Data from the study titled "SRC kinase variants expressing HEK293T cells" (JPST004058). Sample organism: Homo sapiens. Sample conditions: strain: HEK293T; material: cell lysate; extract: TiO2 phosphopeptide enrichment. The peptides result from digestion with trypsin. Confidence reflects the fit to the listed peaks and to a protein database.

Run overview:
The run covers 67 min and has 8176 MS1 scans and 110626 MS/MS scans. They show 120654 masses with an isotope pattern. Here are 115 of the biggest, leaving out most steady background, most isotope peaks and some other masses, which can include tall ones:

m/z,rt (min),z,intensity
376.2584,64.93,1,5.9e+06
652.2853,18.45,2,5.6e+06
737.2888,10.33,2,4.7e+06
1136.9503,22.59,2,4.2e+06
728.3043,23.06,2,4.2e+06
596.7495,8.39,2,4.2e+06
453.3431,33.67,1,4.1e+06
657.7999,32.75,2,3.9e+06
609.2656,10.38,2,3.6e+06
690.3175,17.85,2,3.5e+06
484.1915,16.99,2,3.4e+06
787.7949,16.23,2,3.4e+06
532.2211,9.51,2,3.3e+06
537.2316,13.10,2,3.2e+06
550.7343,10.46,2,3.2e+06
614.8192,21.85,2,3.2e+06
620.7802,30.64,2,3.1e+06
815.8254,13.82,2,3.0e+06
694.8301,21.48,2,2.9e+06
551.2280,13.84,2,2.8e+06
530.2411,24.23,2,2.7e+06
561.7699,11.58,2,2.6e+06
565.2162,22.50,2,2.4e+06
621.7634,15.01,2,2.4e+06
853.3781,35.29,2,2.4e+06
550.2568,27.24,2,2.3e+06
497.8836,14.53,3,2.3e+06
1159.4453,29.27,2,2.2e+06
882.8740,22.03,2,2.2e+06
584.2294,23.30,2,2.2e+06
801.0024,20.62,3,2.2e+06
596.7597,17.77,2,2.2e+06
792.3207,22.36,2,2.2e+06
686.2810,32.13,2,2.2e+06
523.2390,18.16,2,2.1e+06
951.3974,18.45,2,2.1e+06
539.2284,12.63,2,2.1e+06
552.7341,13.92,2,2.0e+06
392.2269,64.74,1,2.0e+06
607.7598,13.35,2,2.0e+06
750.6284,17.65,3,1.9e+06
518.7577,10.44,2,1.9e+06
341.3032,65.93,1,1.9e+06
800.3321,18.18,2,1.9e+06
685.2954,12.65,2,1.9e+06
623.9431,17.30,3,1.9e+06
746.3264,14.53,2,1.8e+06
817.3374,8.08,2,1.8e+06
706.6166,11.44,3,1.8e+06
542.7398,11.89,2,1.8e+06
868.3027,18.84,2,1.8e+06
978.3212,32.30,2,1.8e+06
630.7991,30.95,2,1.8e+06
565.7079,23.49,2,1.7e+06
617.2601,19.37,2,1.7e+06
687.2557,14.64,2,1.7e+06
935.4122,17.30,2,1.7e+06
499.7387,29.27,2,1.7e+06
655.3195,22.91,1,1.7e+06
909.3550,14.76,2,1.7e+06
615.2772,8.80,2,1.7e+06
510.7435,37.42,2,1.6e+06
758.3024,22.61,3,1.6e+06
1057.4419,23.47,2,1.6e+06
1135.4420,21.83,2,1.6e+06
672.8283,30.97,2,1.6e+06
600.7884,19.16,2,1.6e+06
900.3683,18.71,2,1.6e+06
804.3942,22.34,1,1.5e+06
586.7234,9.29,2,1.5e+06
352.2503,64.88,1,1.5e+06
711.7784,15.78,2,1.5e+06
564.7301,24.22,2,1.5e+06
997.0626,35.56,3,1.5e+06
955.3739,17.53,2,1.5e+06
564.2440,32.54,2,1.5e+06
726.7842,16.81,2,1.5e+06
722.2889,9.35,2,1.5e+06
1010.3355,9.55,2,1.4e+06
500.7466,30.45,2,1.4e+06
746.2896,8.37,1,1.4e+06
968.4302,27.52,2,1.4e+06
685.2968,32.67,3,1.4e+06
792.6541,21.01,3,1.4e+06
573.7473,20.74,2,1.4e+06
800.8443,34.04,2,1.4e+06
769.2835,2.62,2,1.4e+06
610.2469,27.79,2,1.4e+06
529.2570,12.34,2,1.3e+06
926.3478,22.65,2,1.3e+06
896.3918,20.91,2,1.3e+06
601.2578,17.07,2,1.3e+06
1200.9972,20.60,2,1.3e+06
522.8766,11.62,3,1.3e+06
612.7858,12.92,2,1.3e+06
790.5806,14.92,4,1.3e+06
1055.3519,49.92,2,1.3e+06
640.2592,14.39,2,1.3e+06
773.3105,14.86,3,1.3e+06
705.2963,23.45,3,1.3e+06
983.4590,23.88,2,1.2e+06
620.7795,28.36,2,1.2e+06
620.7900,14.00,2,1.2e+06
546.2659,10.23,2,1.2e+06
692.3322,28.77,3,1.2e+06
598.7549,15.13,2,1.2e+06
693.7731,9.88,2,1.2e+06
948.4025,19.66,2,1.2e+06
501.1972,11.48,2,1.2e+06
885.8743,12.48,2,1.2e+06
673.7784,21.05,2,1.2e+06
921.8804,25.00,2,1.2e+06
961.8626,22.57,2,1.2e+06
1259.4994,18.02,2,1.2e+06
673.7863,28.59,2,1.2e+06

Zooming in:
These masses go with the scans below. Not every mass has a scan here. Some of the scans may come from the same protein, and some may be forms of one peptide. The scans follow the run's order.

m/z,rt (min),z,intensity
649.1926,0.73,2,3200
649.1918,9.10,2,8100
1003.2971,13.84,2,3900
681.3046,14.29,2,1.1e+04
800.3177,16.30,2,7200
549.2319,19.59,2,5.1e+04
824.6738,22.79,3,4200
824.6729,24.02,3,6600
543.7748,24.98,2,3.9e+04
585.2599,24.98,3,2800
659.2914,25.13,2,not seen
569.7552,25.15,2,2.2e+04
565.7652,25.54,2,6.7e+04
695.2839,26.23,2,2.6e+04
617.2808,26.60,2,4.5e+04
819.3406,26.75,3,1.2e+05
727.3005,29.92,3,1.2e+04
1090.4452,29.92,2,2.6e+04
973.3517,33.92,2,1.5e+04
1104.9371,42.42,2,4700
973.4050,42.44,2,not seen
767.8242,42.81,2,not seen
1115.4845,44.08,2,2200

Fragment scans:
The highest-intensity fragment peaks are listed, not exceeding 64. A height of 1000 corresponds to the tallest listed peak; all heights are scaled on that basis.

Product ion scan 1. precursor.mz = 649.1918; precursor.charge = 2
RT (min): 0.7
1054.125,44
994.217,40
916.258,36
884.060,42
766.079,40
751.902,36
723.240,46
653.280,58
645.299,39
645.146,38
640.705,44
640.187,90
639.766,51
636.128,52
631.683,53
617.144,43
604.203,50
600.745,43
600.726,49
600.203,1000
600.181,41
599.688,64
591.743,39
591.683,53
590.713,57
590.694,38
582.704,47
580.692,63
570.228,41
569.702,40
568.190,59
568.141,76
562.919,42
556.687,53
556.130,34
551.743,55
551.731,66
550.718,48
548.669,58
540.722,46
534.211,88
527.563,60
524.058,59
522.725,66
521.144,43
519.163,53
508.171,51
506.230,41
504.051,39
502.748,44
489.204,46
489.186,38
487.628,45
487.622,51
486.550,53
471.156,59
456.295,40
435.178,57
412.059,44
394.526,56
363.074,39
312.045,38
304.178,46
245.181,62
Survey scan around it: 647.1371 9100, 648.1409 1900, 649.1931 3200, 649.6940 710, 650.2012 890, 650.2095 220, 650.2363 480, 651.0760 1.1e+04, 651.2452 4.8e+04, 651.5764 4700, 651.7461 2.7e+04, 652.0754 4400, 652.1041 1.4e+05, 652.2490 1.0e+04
Top hit: SY[Phospho]S[Phospho]EHDDER
Certainty: 80%
Could also be: S[Phospho]YS[Phospho]EHDDER 5%; S[Phospho]Y[Phospho]SEHDDER 5%
Assigned peaks, taking the likeliest candidate: y4 (534.21), b7 (994.22), y7-H3PO4(2+) (435.18), y8-H3PO4(2+) (556.69), parent-H3PO4(2+) (600.20), parent-H2O(2+) (640.19)

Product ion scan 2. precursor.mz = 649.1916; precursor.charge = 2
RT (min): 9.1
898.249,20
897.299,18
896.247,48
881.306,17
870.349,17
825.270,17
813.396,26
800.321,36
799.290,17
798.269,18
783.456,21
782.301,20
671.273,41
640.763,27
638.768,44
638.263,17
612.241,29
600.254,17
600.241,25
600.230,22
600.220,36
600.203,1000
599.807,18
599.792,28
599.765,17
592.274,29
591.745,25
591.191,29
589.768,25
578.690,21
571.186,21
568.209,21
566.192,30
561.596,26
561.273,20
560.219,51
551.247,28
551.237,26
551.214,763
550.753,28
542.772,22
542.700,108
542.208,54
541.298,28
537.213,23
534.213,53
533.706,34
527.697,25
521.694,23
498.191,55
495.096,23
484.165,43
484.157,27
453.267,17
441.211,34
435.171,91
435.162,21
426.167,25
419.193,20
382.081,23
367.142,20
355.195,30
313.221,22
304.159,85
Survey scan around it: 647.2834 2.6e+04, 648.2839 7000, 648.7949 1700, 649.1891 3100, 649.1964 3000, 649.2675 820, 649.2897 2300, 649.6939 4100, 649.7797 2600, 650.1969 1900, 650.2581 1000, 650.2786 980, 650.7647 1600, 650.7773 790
Top hit: S[Phospho]YS[Phospho]EHDDER
Certainty: 60%
Could also be: SY[Phospho]S[Phospho]EHDDER 35%
Assigned peaks, taking the likeliest candidate: y2 +ER (304.16), y3 +D (419.19), y4 +D (534.21), y5 +H (671.27), y6 +E (800.32), y7(2+) +S[Phospho] (484.17), y6-H2O (782.30), y7-H3PO4(2+) (435.17), b7-H3PO4 (896.25), parent-H3PO4(2+) (600.20)

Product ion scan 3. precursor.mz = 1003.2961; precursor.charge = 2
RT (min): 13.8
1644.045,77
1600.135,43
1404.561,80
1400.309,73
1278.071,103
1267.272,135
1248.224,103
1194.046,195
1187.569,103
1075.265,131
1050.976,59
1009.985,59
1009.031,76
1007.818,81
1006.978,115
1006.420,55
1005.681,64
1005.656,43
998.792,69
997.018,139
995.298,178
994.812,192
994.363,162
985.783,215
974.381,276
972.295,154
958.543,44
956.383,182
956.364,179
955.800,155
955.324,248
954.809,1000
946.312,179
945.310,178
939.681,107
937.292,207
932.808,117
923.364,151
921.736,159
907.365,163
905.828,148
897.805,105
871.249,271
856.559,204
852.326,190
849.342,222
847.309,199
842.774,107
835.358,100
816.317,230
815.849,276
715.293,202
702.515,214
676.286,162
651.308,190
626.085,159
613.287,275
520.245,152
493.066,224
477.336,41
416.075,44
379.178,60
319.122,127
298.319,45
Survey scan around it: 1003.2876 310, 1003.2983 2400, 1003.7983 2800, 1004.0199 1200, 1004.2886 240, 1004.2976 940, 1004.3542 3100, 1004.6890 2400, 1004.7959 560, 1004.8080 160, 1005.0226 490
Top hit: no reliable match

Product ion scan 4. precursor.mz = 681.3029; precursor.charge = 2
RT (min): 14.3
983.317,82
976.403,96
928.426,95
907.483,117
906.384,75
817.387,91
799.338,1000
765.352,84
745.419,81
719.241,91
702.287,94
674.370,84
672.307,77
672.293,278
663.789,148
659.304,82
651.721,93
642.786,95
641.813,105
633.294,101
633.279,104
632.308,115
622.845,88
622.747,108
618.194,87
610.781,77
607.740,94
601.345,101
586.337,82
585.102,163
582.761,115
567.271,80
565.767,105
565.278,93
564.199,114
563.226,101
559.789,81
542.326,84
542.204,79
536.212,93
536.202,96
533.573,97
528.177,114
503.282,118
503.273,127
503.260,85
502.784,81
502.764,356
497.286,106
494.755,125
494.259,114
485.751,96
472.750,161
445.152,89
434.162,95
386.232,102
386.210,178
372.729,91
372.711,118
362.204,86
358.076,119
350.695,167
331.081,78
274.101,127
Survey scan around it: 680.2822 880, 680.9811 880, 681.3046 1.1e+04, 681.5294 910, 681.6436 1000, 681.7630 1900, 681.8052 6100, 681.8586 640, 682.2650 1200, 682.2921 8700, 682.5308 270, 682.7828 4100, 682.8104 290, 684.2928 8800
Top hit: Y[Phospho]NPYTTRPNR
Certainty: 99%
Assigned peaks: y3 +PNR (386.21), y4 +R (542.33), y6(2+) +TT (372.71), y7 +Y (907.48), y8(2+) +P (502.76), y9(2+) +N (559.79), b2 +Y[Phospho]N (358.08), b4 +PY (618.19), b5 +T (719.24), b7 +TR (976.40), y8-NH3(2+) (494.26), parent-H3PO4(2+) (632.31), parent-H2O(2+) (672.29)

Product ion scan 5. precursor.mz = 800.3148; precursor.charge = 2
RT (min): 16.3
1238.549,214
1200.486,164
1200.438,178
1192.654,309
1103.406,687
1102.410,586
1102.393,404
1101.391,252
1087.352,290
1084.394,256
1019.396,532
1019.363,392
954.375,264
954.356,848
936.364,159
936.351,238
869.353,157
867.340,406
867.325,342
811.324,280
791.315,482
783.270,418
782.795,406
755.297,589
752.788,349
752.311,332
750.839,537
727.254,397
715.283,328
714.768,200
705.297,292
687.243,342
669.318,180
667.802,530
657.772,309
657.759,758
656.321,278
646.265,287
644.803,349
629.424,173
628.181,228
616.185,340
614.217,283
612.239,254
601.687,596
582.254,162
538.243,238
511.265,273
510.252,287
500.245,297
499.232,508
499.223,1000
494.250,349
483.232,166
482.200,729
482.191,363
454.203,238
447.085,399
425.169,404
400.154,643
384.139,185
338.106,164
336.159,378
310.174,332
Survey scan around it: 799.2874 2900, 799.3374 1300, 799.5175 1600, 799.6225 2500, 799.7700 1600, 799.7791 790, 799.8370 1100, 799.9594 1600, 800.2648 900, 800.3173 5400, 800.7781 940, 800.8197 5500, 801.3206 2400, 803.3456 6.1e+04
Top hit: GNNNVM[Oxidation]SNY[Phospho]EAYK
Certainty: 98%
Assigned peaks: y2 +YK (310.17), y4 +EA (510.25), y6 +NY[Phospho] (867.33), y7 +S (954.36), y8 +M[Oxidation] (1101.39), y10(2+) +NV (657.76), y11(2+) +N (714.77), b4 (400.15), b5 +V (499.22), b6 +M[Oxidation] (646.27), y7-H2O (936.35), b5-NH3 (482.20), b7-H2O (715.28)

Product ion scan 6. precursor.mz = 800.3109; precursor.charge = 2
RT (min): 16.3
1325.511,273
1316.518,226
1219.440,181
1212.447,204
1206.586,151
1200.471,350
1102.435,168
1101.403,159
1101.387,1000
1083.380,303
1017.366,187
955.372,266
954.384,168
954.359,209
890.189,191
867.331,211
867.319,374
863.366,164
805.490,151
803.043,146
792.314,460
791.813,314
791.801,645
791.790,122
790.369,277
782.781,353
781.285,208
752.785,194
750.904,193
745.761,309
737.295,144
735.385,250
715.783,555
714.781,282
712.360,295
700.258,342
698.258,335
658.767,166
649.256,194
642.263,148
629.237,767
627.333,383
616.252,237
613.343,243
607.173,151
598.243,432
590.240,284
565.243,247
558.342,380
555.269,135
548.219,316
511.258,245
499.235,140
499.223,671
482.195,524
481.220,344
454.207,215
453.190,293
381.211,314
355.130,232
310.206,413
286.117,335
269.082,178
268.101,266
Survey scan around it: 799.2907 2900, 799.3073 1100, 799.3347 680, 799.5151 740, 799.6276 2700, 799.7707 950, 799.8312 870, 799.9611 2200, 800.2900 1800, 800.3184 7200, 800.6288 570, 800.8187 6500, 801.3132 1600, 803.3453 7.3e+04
Same precursor as scan 5 and at about the same time. The peaks in common include scan 5's b5, y6, y7, y8 and y11(2+).
Top hit: GNNNVM[Oxidation]SNY[Phospho]EAYK
Certainty: 90%
Could also be: GNNNVM[Oxidation]SNYEAY[Phospho]K 5%
Assigned peaks, taking the likeliest candidate: y3 +AYK (381.21), y6 +NY[Phospho]E (867.33), y7 +S (954.36), y8 +M[Oxidation] (1101.40), y9 +V (1200.47), y11(2+) +NN (714.78), b3 +GNN (286.12), b5 +NV (499.22), y8-H2O (1083.38), y10-NH3(2+) (649.26), b3-H2O (268.10), b5-H2O (481.22), b5-NH3 (482.20), b6-NH3 (629.24), parent-NH3(2+) (791.80)

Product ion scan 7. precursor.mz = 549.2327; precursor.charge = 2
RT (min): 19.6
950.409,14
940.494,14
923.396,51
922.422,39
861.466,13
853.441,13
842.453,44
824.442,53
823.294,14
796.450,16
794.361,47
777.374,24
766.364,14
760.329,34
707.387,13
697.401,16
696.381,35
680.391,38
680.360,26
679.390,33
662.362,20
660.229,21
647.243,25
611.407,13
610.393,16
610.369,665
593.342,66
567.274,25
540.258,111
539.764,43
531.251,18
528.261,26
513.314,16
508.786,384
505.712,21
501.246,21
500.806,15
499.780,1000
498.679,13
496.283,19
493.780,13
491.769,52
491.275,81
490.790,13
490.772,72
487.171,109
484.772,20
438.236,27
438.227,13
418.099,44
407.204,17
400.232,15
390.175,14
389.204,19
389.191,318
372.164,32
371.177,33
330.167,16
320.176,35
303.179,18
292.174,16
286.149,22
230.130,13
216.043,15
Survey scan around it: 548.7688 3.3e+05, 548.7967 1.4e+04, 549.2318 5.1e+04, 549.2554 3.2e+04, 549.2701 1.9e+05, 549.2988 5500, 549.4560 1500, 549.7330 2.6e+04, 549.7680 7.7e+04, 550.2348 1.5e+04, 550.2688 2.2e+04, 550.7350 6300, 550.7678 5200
Top hit: SSY[Phospho]LEYQK
Certainty: 90%
Assigned peaks: y3 +YQK (438.24), y4 +E (567.27), y5 +L (680.36), y6 +Y[Phospho] (923.40), y7(2+) +S (505.71), b3 +SSY[Phospho] (418.10), b5 +LE (660.23), b6 +Y (823.29), y5-H2O (662.36), Imm-Y(ph) (216.04)

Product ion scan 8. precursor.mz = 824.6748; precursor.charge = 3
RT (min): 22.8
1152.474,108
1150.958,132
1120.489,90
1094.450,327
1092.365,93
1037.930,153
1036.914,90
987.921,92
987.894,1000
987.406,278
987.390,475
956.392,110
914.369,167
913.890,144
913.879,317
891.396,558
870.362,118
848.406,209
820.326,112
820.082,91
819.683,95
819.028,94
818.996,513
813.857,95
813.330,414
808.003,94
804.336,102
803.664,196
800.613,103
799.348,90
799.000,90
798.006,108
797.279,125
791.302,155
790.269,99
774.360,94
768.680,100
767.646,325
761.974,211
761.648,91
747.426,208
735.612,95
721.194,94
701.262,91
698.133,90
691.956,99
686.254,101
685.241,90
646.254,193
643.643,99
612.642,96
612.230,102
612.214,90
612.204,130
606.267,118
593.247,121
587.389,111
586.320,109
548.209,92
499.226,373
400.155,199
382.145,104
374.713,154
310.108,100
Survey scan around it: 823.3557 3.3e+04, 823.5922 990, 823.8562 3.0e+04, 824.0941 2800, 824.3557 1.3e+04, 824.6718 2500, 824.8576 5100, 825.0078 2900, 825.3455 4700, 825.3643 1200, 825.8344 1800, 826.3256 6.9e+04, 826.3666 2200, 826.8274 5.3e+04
Top hit: GNNNVM[Oxidation]SNY[Phospho]EAYKPSTGAMGDR
Certainty: 45%
Could also be: GNNNVM[Oxidation]SNYEAY[Phospho]KPSTGAMGDR 45%
Assigned peaks, taking the likeliest candidate: y6 (606.27), y9 +PST (891.40), y14(2+) (813.33), y15(2+) +N (870.36), y16(2+) +S (913.88), y17(2+) +M[Oxidation] (987.39), y18(2+) +V (1036.91), y20(2+) +NN (1150.96), y20(3+) (767.65), b4 (400.16), b5 +V (499.23), b6 +M[Oxidation] (646.25), b13(2+) (791.30), y14-H2O(2+) (804.34), b4-H2O (382.15), parent-NH3(3+) (819.00), y17(2+) iso1 (987.89)

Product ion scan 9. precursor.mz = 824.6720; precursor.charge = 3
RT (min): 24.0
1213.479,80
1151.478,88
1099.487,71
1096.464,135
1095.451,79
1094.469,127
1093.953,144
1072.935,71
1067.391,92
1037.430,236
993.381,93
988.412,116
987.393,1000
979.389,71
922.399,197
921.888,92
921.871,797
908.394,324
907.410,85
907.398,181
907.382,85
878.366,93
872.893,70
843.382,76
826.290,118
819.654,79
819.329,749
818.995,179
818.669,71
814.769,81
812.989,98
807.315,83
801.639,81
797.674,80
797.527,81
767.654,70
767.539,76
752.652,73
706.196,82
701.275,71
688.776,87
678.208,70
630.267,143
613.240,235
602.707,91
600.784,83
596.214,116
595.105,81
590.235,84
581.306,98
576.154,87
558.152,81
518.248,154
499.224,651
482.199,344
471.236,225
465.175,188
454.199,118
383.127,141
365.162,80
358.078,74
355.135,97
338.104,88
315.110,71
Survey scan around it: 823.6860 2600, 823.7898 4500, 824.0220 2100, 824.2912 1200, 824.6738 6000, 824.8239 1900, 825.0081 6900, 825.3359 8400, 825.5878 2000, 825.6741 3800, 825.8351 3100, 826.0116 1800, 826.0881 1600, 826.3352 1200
Top hit: GNNNVMSNY[Phospho]EAYKPSTGAM[Oxidation]GDR
Certainty: 60%
Could also be: GNNNVMSNYEAY[Phospho]KPSTGAM[Oxidation]GDR 30%
Assigned peaks, taking the likeliest candidate: y9 (907.40), y9(2+) (454.20), y10(2+) +K (518.25), y15(2+) (878.37), y16(2+) +S (921.87), y17(2+) +M (987.39), y19(2+) +NV (1093.95), y20(3+) +N (767.65), b5 (499.22), b6 +M (630.27), b4-NH3 (383.13), b5-NH3 (482.20), b6-NH3 (613.24), parent-H2O(3+) (818.67), parent-NH3(3+) (819.00), internal-NY[Phospho] (358.08), internal-MSNY[Phospho] (576.15)

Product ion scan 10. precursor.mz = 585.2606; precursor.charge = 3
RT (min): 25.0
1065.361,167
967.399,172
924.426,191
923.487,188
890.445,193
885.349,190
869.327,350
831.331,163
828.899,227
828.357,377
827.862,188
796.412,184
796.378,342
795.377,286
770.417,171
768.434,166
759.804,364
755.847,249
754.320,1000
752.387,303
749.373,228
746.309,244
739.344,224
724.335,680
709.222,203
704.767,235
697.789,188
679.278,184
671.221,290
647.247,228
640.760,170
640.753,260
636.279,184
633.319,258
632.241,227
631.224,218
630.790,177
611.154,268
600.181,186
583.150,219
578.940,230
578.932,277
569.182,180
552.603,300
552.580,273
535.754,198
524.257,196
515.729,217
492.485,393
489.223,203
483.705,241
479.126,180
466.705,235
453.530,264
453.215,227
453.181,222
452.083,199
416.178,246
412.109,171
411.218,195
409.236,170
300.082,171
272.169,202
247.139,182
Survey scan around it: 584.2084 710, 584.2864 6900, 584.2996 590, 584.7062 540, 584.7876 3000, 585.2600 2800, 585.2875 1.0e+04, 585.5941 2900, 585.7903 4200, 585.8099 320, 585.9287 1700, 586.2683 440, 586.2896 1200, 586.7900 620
Top hit: VFLNNY[Phospho]QAAEDHPR
Certainty: 99%
Assigned peaks: y2 +PR (272.17), y3 +H (409.24), y4 +D (524.26), y6 +AE (724.34), y7 +A (795.38), y10(2+) +NY[Phospho]Q (640.75), y11(2+) +N (697.79), y12(2+) +L (754.32), y13(2+) +F (827.86), b2 +VF (247.14), b6 (831.33), y5-NH3 (636.28), y8-H2O(2+) (453.22), y10-NH3(2+) (632.24), parent-H3PO4(3+) (552.60), internal-NNY[Phospho]Q (600.18)

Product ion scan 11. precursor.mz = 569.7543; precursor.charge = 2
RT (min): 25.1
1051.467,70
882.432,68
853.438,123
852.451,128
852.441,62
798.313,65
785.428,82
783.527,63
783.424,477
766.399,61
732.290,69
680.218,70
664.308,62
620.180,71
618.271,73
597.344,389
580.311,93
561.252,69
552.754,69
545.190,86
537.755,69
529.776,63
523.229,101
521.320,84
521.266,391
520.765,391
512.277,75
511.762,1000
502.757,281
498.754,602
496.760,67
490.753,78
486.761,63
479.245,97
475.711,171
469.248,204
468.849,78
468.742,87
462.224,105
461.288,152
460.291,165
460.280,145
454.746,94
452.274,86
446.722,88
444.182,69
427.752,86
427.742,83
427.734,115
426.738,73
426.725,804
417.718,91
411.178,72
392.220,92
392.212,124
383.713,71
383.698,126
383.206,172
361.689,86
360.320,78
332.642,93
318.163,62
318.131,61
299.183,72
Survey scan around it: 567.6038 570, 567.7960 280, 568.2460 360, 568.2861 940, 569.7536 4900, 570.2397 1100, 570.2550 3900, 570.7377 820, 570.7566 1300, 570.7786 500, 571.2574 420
Top hit: STS[Phospho]WHTALR
Certainty: 95%
Assigned peaks: y4 (460.29), y5 +H (597.34), y5(2+) (299.18), y6 +W (783.42), y6(2+) (392.22), y7(2+) +S[Phospho] (475.71), y8 +T (1051.47), y5-NH3 (580.31), y6-NH3 (766.40), y6-H2O(2+) (383.21), y6-NH3(2+) (383.70), y7-H3PO4 (852.45), y7-H3PO4(2+) (426.73), b4-H3PO4 (444.18), parent-H3PO4(2+) (520.77), parent-NH3(2+) (561.25), parent-H3PO4(2+) iso1 (521.27)

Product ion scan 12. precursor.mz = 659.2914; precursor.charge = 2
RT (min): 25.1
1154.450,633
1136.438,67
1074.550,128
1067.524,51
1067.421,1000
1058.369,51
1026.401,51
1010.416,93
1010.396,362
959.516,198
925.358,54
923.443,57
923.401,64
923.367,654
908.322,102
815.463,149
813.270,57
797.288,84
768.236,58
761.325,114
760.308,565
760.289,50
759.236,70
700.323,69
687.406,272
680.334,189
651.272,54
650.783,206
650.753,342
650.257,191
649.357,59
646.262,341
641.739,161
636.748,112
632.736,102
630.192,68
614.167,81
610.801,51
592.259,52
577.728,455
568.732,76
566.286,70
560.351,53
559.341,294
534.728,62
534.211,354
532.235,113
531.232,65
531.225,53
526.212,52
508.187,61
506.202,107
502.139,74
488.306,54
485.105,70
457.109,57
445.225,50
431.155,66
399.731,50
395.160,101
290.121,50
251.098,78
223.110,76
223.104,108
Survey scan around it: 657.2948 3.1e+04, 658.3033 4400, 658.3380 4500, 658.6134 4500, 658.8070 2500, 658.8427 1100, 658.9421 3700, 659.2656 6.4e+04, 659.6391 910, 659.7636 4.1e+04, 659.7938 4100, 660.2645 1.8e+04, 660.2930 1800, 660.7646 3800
Top hit: Y[Phospho]DGSQQALDLK
Certainty: 98%
Assigned peaks: y4 (488.31), y5 +A (559.34), y6 +Q (687.41), y7 +Q (815.46), y9 +GS (959.52), y10 +D (1074.55), b6 (759.24), b9 +ALD (1058.37), b4-H2O (485.11), b8-H2O (925.36), b10-NH3 (1154.45), parent-NH3(2+) (650.78)

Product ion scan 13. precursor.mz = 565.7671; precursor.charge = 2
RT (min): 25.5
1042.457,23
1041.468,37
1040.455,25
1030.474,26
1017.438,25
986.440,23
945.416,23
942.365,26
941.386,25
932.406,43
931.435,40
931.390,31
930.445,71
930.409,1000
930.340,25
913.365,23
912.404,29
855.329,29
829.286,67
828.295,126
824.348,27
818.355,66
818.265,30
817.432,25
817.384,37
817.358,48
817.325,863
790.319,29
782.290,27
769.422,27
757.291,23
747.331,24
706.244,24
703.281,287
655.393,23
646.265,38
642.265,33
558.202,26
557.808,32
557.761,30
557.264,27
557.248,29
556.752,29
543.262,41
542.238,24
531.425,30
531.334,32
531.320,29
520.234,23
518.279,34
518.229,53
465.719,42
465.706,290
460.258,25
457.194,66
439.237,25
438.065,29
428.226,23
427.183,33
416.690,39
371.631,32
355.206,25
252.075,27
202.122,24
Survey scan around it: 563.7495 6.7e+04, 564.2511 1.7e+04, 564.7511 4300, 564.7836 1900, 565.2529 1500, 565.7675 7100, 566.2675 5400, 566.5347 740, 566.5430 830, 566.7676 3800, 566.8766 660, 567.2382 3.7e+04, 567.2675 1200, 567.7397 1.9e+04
Top hit: TVINY[Phospho]DVAR
Certainty: 99%
Assigned peaks: y5 (703.28), y6 +N (817.33), y7 +I (930.41), y7(2+) (465.71), y7-H2O (912.40), y7-NH3(2+) (457.19), parent-NH3(2+) (557.25)

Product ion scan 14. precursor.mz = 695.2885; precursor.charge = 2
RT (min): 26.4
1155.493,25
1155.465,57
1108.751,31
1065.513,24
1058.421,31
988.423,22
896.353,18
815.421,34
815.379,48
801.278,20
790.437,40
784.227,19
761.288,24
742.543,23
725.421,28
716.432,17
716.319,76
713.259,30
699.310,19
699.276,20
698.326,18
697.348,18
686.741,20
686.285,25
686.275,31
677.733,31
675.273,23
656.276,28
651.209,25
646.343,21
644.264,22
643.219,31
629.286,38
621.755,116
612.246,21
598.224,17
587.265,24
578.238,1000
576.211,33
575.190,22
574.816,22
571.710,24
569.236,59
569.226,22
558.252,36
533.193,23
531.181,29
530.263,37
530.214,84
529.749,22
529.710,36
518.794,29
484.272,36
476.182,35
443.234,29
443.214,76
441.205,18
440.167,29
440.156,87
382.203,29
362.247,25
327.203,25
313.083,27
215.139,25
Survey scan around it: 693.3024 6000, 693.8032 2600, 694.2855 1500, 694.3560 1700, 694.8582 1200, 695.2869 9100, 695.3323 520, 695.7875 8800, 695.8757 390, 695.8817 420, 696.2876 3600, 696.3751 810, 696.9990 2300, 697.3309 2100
Top hit: FSPY[Phospho]VSADMHR
Certainty: 99%
Assigned peaks: y3 +MHR (443.21), y4 +D (558.25), y5 +A (629.29), y6 +S (716.32), y7 +V (815.38), y8 +Y[Phospho] (1058.42), y8(2+) (529.71), y9 +P (1155.47), y9(2+) (578.24), y10(2+) +S (621.76), b4 (575.19), b6 +VS (761.29), y5-NH3 (612.25), y6-NH3 (699.28), y9-H2O(2+) (569.23), parent-H2O(2+) (686.29), internal-PY[Phospho]V (440.16), internal-PY[Phospho]VSAD (713.26)

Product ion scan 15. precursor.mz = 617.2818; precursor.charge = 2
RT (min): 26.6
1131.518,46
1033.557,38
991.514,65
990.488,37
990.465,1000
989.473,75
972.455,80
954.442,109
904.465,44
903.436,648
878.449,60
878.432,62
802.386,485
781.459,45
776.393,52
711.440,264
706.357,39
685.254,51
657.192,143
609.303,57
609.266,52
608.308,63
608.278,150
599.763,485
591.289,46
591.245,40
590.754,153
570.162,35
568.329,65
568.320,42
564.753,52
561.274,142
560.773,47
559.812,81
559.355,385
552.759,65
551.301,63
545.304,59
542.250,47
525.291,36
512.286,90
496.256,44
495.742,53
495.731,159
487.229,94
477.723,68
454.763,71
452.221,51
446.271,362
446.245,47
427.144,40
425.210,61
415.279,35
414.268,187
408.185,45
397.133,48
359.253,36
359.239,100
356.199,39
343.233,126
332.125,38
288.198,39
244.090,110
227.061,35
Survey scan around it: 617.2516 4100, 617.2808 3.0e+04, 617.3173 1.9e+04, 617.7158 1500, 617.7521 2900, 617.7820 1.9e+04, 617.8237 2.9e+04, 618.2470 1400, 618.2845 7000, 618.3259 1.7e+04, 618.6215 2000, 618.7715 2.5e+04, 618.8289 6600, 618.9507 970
Top hit: DQSTY[Phospho]ISAIR
Certainty: 99%
Assigned peaks: y2 +IR (288.20), y3 +A (359.24), y4 +S (446.27), y5 +I (559.36), y6 +Y[Phospho] (802.39), y7 +T (903.44), y7(2+) (452.22), y8 +S (990.47), y8(2+) (495.73), b2 +DQ (244.09), y8-H2O (972.46), y8-NH3(2+) (487.23), b5-H2O (657.19), parent-H2O(2+) (608.28)

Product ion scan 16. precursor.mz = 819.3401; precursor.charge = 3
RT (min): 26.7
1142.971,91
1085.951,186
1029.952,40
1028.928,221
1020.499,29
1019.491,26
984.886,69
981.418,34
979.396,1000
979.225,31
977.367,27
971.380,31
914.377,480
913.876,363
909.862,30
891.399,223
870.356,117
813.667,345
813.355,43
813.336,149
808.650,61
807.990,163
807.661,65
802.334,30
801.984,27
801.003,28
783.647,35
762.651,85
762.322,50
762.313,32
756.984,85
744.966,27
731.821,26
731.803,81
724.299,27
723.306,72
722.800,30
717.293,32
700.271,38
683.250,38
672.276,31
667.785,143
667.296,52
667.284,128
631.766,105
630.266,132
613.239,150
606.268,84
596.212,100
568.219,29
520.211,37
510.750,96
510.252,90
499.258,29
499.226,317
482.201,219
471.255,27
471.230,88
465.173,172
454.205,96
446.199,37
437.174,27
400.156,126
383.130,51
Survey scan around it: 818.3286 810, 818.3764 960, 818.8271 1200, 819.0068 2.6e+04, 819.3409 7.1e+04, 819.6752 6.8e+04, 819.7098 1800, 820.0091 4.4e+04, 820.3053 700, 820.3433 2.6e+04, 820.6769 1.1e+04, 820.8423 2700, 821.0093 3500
Against scan 5, this peptide measures about 856.38 Da heavier. Shared peaks include that scan's b4 and b5. Shifted by that mass, divided by the ion's charge: that scan's y10(2+) to 1085.95 (y19(2+) here), y11(2+) to 1142.97 (y20(2+) here).
Top hit: GNNNVMSNYEAY[Phospho]KPSTGAMGDR
Certainty: 99%
Assigned peaks: y6 (606.27), y9 +PST (891.40), y9(2+) (446.20), y10 +K (1019.49), y10(2+) (510.25), y11(2+) +Y[Phospho] (631.77), y12(2+) +A (667.28), y13(2+) +E (731.80), y14(2+) +Y (813.34), y15(2+) +N (870.36), y16(2+) +S (913.88), y17(2+) +M (979.40), y18(2+) +V (1028.93), y19(2+) +N (1085.95), y19(3+) (724.30), y20(2+) +N (1142.97), y20(3+) (762.31), b4 (400.16), b5 +V (499.23), b6 +M (630.27), b7 +S (717.29), y13-H2O(2+) (722.80), b4-NH3 (383.13), b5-NH3 (482.20), b6-NH3 (613.24), b7-NH3 (700.27), b9-NH3 (977.37), a5 (471.23), parent-NH3(3+) (813.67), y10(2+) iso1 (510.75), y12(2+) iso1 (667.79), y20(3+) iso1 (762.65), y16(2+) iso1 (914.38), y10 iso1 (1020.50)

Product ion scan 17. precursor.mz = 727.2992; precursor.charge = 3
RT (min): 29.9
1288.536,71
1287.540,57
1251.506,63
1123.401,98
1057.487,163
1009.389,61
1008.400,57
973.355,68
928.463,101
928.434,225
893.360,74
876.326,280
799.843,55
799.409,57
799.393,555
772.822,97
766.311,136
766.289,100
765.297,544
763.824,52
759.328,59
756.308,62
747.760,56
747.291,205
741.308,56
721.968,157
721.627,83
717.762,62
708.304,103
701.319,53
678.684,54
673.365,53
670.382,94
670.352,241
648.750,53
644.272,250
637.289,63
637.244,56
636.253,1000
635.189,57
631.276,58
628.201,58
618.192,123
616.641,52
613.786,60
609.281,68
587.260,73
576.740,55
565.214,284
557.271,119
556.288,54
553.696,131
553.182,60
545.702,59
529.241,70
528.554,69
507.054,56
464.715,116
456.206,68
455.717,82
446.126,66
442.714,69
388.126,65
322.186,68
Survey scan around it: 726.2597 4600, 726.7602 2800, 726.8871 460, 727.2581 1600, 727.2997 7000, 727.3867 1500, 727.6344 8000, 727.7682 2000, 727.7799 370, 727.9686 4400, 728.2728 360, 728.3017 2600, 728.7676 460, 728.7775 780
Top hit: GIRDDIEEEDDQEAY[Phospho]FR
Certainty: 99%
Assigned peaks: y2 +FR (322.19), y3 +Y[Phospho] (565.21), y4 +A (636.25), y5 +E (765.30), y6 +Q (893.36), y7 +D (1008.40), y8 +D (1123.40), b5 (557.27), b6 +I (670.35), b7 +E (799.39), b8 +E (928.43), b8(2+) (464.72), b9 +E (1057.49), b9(2+) (529.24), b11 +DD (1287.54), b11(2+) (644.27), b12(2+) +Q (708.30), b13(2+) +E (772.82), y5-H2O (747.29), y6-NH3 (876.33), y8-NH3(2+) (553.70), b8-H2O(2+) (455.72), b8-NH3(2+) (456.21), b13-H2O(2+) (763.82), parent-NH3(3+) (721.63), parent-NH3(3+) iso1 (721.97), b11 iso1 (1288.54)

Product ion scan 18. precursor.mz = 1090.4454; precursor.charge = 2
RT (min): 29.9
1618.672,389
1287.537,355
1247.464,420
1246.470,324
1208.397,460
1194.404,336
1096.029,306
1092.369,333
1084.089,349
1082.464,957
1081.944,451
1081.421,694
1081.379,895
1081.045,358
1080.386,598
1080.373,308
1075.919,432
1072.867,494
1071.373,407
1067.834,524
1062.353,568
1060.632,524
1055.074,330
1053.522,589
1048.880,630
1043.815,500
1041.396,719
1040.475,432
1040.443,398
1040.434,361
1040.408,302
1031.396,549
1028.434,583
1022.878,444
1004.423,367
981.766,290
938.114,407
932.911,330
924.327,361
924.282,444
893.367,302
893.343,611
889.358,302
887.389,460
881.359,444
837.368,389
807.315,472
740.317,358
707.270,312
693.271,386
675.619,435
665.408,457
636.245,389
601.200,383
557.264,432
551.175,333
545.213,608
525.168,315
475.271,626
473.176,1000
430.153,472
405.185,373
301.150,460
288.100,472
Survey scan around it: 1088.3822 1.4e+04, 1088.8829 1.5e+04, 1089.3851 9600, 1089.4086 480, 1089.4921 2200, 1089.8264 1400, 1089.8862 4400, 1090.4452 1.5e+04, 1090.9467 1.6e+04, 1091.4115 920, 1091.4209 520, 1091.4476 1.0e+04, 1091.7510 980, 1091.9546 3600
The same neutral mass as scan 17, in a different charge state and at about the same time. The peaks in common include that scan's b5, b11, y4 and y6.
Top hit: GIRDDIEEEDDQEAY[Phospho]FR
Certainty: 60%
Assigned peaks: y4 (636.25), y6 +QE (893.37), b5 (557.26), b11 (1287.54), b9-NH3 (1040.44), parent-H2O(2+) (1081.42), parent-NH3(2+) (1081.94)

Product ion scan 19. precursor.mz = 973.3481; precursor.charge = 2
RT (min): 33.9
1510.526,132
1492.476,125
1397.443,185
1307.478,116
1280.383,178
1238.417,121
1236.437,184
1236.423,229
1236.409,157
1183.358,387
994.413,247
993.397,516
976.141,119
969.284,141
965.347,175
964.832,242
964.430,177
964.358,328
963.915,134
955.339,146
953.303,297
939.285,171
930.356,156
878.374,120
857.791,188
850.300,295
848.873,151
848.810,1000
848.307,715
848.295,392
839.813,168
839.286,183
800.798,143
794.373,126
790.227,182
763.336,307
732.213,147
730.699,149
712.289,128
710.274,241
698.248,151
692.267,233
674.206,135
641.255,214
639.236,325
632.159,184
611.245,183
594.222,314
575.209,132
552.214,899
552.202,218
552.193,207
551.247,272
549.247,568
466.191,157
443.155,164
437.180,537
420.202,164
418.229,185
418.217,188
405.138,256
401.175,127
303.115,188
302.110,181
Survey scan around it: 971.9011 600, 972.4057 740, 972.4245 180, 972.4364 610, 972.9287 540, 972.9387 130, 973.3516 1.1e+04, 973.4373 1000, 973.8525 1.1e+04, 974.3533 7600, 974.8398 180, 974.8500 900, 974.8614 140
Top hit: SYWDSAY[Phospho]DDDVMENR
Certainty: 99%
Assigned peaks: y4 (549.25), y6 +DV (763.34), y7 +D (878.37), y8 +D (993.40), y9 +Y[Phospho] (1236.42), y10 +A (1307.48), y13(2+) +WDS (848.31), b3 +SYW (437.18), b4 +D (552.21), b5 +S (639.24), b6 +A (710.27), b7 +Y[Phospho] (953.30), b9 +DD (1183.36), b11 +DV (1397.44), y3-NH3 (401.18), y12-NH3 (1492.48), y13-H2O(2+) (839.29), b6-H2O (692.27), b10-H2O (1280.38), a5 (611.25), parent-H2O(2+) (964.36), parent-NH3(2+) (964.83), internal-WD (302.11), y13(2+) iso1 (848.81)

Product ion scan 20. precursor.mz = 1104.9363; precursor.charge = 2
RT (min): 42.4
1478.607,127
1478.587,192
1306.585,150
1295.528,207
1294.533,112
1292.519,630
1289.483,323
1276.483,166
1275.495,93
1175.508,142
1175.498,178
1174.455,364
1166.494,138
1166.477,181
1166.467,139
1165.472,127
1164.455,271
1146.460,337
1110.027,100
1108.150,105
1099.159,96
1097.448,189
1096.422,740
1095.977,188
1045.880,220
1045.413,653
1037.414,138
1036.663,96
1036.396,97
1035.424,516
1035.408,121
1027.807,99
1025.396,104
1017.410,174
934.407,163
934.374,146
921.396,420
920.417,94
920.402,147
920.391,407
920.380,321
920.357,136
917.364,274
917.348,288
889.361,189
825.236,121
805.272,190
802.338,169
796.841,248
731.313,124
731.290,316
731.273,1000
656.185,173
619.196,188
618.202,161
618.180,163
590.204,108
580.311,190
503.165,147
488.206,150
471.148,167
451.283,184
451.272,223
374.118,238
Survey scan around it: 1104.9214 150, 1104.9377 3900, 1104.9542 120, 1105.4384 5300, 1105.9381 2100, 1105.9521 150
Top hit: DEDEELWQEDPY[Phospho]EYIR
Certainty: 98%
Assigned peaks: y3 +YIR (451.27), y4 +E (580.31), y6 +PY[Phospho] (920.39), y7 +D (1035.42), y8 +E (1164.46), y9 +Q (1292.52), y10 +W (1478.61), b5 (618.18), b6 +L (731.27), b7 +W (917.35), b8 +Q (1045.41), b9 +E (1174.46), b10 +D (1289.48), y7-H2O (1017.41), y8-H2O (1146.46), y9-NH3 (1275.50), y10-NH3(2+) (731.29), a7 (889.36), parent-NH3(2+) (1096.42), internal-EDE (374.12), internal-EDEE (503.17), y6 iso1 (921.40)

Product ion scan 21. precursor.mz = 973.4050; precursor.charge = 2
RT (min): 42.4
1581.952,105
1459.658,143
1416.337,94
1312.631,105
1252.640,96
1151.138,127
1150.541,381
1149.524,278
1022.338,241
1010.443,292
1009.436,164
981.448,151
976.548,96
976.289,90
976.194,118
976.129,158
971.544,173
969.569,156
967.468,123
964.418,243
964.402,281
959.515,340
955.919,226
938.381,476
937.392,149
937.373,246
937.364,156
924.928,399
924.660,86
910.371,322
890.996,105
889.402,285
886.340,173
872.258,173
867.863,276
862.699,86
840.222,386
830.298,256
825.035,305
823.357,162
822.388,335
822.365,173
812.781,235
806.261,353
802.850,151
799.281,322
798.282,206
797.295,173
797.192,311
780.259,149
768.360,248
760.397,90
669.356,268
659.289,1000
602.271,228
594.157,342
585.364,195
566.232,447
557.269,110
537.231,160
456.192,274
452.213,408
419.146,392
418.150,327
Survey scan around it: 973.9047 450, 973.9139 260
Top hit: NPDQVY[Phospho]LVDYGLAY[Phospho]R
Certainty: 90%
Assigned peaks: y2 +Y[Phospho]R (418.15), y4 +LA (602.27), y5 +G (659.29), y6 +Y (822.37), y7 +D (937.37), y9 +LV (1149.52), y13(2+) (867.86), b6 (797.30), b7 +L (910.37), b8 +V (1009.44), b5-NH3 (537.23), b6-NH3 (780.26), a8 (981.45), parent-H2O(2+) (964.40), internal-VY[Phospho]L (456.19)

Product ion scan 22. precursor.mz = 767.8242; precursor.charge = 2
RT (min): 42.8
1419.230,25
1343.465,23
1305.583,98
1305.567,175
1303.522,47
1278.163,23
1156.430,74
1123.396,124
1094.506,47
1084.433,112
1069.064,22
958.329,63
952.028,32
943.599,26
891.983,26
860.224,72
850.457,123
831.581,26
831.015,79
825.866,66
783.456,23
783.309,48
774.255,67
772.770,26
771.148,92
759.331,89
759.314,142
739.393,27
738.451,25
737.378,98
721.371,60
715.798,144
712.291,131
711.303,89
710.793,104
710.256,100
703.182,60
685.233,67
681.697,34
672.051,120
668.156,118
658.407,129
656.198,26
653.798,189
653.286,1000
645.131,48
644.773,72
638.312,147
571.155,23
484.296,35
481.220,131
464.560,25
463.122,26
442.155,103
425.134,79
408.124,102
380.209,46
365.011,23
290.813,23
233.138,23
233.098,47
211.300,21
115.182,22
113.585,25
Top hit: NDPDY[Phospho]IVMQFGR
Certainty: 99%
Assigned peaks: y5 (638.31), y6 +V (737.38), y7 +I (850.46), y10 +PDY[Phospho] (1305.57), y10(2+) (653.29), y11(2+) +D (710.79), b4 (442.16), b9 (1156.43), b10 +F (1303.52), y10-NH3(2+) (644.77), b4-NH3 (425.13), b5-NH3 (668.16), parent-NH3(2+) (759.31)

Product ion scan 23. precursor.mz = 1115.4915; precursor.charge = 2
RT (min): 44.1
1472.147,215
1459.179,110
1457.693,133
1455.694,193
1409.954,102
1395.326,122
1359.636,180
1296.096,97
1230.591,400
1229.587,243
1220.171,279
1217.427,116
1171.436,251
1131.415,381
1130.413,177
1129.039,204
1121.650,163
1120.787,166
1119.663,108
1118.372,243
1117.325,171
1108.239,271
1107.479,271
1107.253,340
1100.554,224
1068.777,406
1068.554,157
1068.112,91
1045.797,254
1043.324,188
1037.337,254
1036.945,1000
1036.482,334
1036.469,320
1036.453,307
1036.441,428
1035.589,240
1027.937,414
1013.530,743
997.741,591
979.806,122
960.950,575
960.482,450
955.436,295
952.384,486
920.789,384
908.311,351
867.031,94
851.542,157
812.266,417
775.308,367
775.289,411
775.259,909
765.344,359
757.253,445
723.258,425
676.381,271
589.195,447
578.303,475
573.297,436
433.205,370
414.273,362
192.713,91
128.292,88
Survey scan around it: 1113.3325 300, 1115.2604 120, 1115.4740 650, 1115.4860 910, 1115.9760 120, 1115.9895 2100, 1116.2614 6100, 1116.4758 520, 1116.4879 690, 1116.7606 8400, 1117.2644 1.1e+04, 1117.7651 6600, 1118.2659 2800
Top hit: SAPY[Phospho]EFPEESPIEQLEER
Certainty: 90%
Assigned peaks: y3 +EER (433.21), y8 (1013.53), y9 +S (1100.55), y10 +E (1229.59), y12 +PE (1455.69), y16(2+) (1036.45), b6 (775.26), b9 +PEE (1130.41), b10 +S (1217.43), y16-NH3(2+) (1027.94), b6-H2O (757.25)

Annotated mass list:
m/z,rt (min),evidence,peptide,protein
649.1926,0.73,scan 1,SY[Phospho]S[Phospho]EHDDER (site uncertain),NXF1
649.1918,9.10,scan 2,S[Phospho]YS[Phospho]EHDDER (site uncertain),NXF1
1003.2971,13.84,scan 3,not assigned,-
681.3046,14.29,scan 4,Y[Phospho]NPYTTRPNR,NXF1
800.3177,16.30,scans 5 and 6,GNNNVM[Oxidation]SNY[Phospho]EAYK,DDX42
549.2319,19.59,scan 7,SSY[Phospho]LEYQK,SMC2
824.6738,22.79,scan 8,GNNNVM[Oxidation]SNY[Phospho]EAYKPSTGAMGDR (site uncertain),DDX42
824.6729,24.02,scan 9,GNNNVMSNY[Phospho]EAYKPSTGAM[Oxidation]GDR (site uncertain),DDX42
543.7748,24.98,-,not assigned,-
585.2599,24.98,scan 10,VFLNNY[Phospho]QAAEDHPR,BCL2L11
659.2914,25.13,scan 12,Y[Phospho]DGSQQALDLK,NXF1
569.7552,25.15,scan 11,STS[Phospho]WHTALR,TRIO
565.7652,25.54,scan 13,TVINY[Phospho]DVAR,DDX42
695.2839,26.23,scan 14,FSPY[Phospho]VSADMHR,GPS1
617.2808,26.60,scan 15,DQSTY[Phospho]ISAIR,NXF1
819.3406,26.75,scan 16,GNNNVMSNYEAY[Phospho]KPSTGAMGDR,DDX42
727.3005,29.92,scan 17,GIRDDIEEEDDQEAY[Phospho]FR,DDX42
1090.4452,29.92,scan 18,GIRDDIEEEDDQEAY[Phospho]FR (uncertain),"DDX42, if the peptide is right"
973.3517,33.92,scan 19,SYWDSAY[Phospho]DDDVMENR,SNX17
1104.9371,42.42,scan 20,DEDEELWQEDPY[Phospho]EYIR,IPO8
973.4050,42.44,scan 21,NPDQVY[Phospho]LVDYGLAY[Phospho]R,VRK1
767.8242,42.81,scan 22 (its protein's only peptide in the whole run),NDPDY[Phospho]IVMQFGR,TULP3 (or a close relative) (rests on one peptide)
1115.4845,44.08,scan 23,SAPY[Phospho]EFPEESPIEQLEER,AMPD2

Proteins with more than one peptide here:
- Scans 1, 2, 4, 12 and 15: 4 peptides of Nuclear RNA export factor 1 (NXF1, Q9UBU9). These scans cover residues 7-15, 72-81, 220-230 and 333-342 of its 619 residues.
- Scans 5, 6, 8, 9, 13, 16 and 17: 4 peptides of ATP-dependent RNA helicase DDX42 (DDX42, Q86XP3). These scans cover residues 146-162, 569-577 and 674-695 of its 938 residues. Scan 18 may belong here too.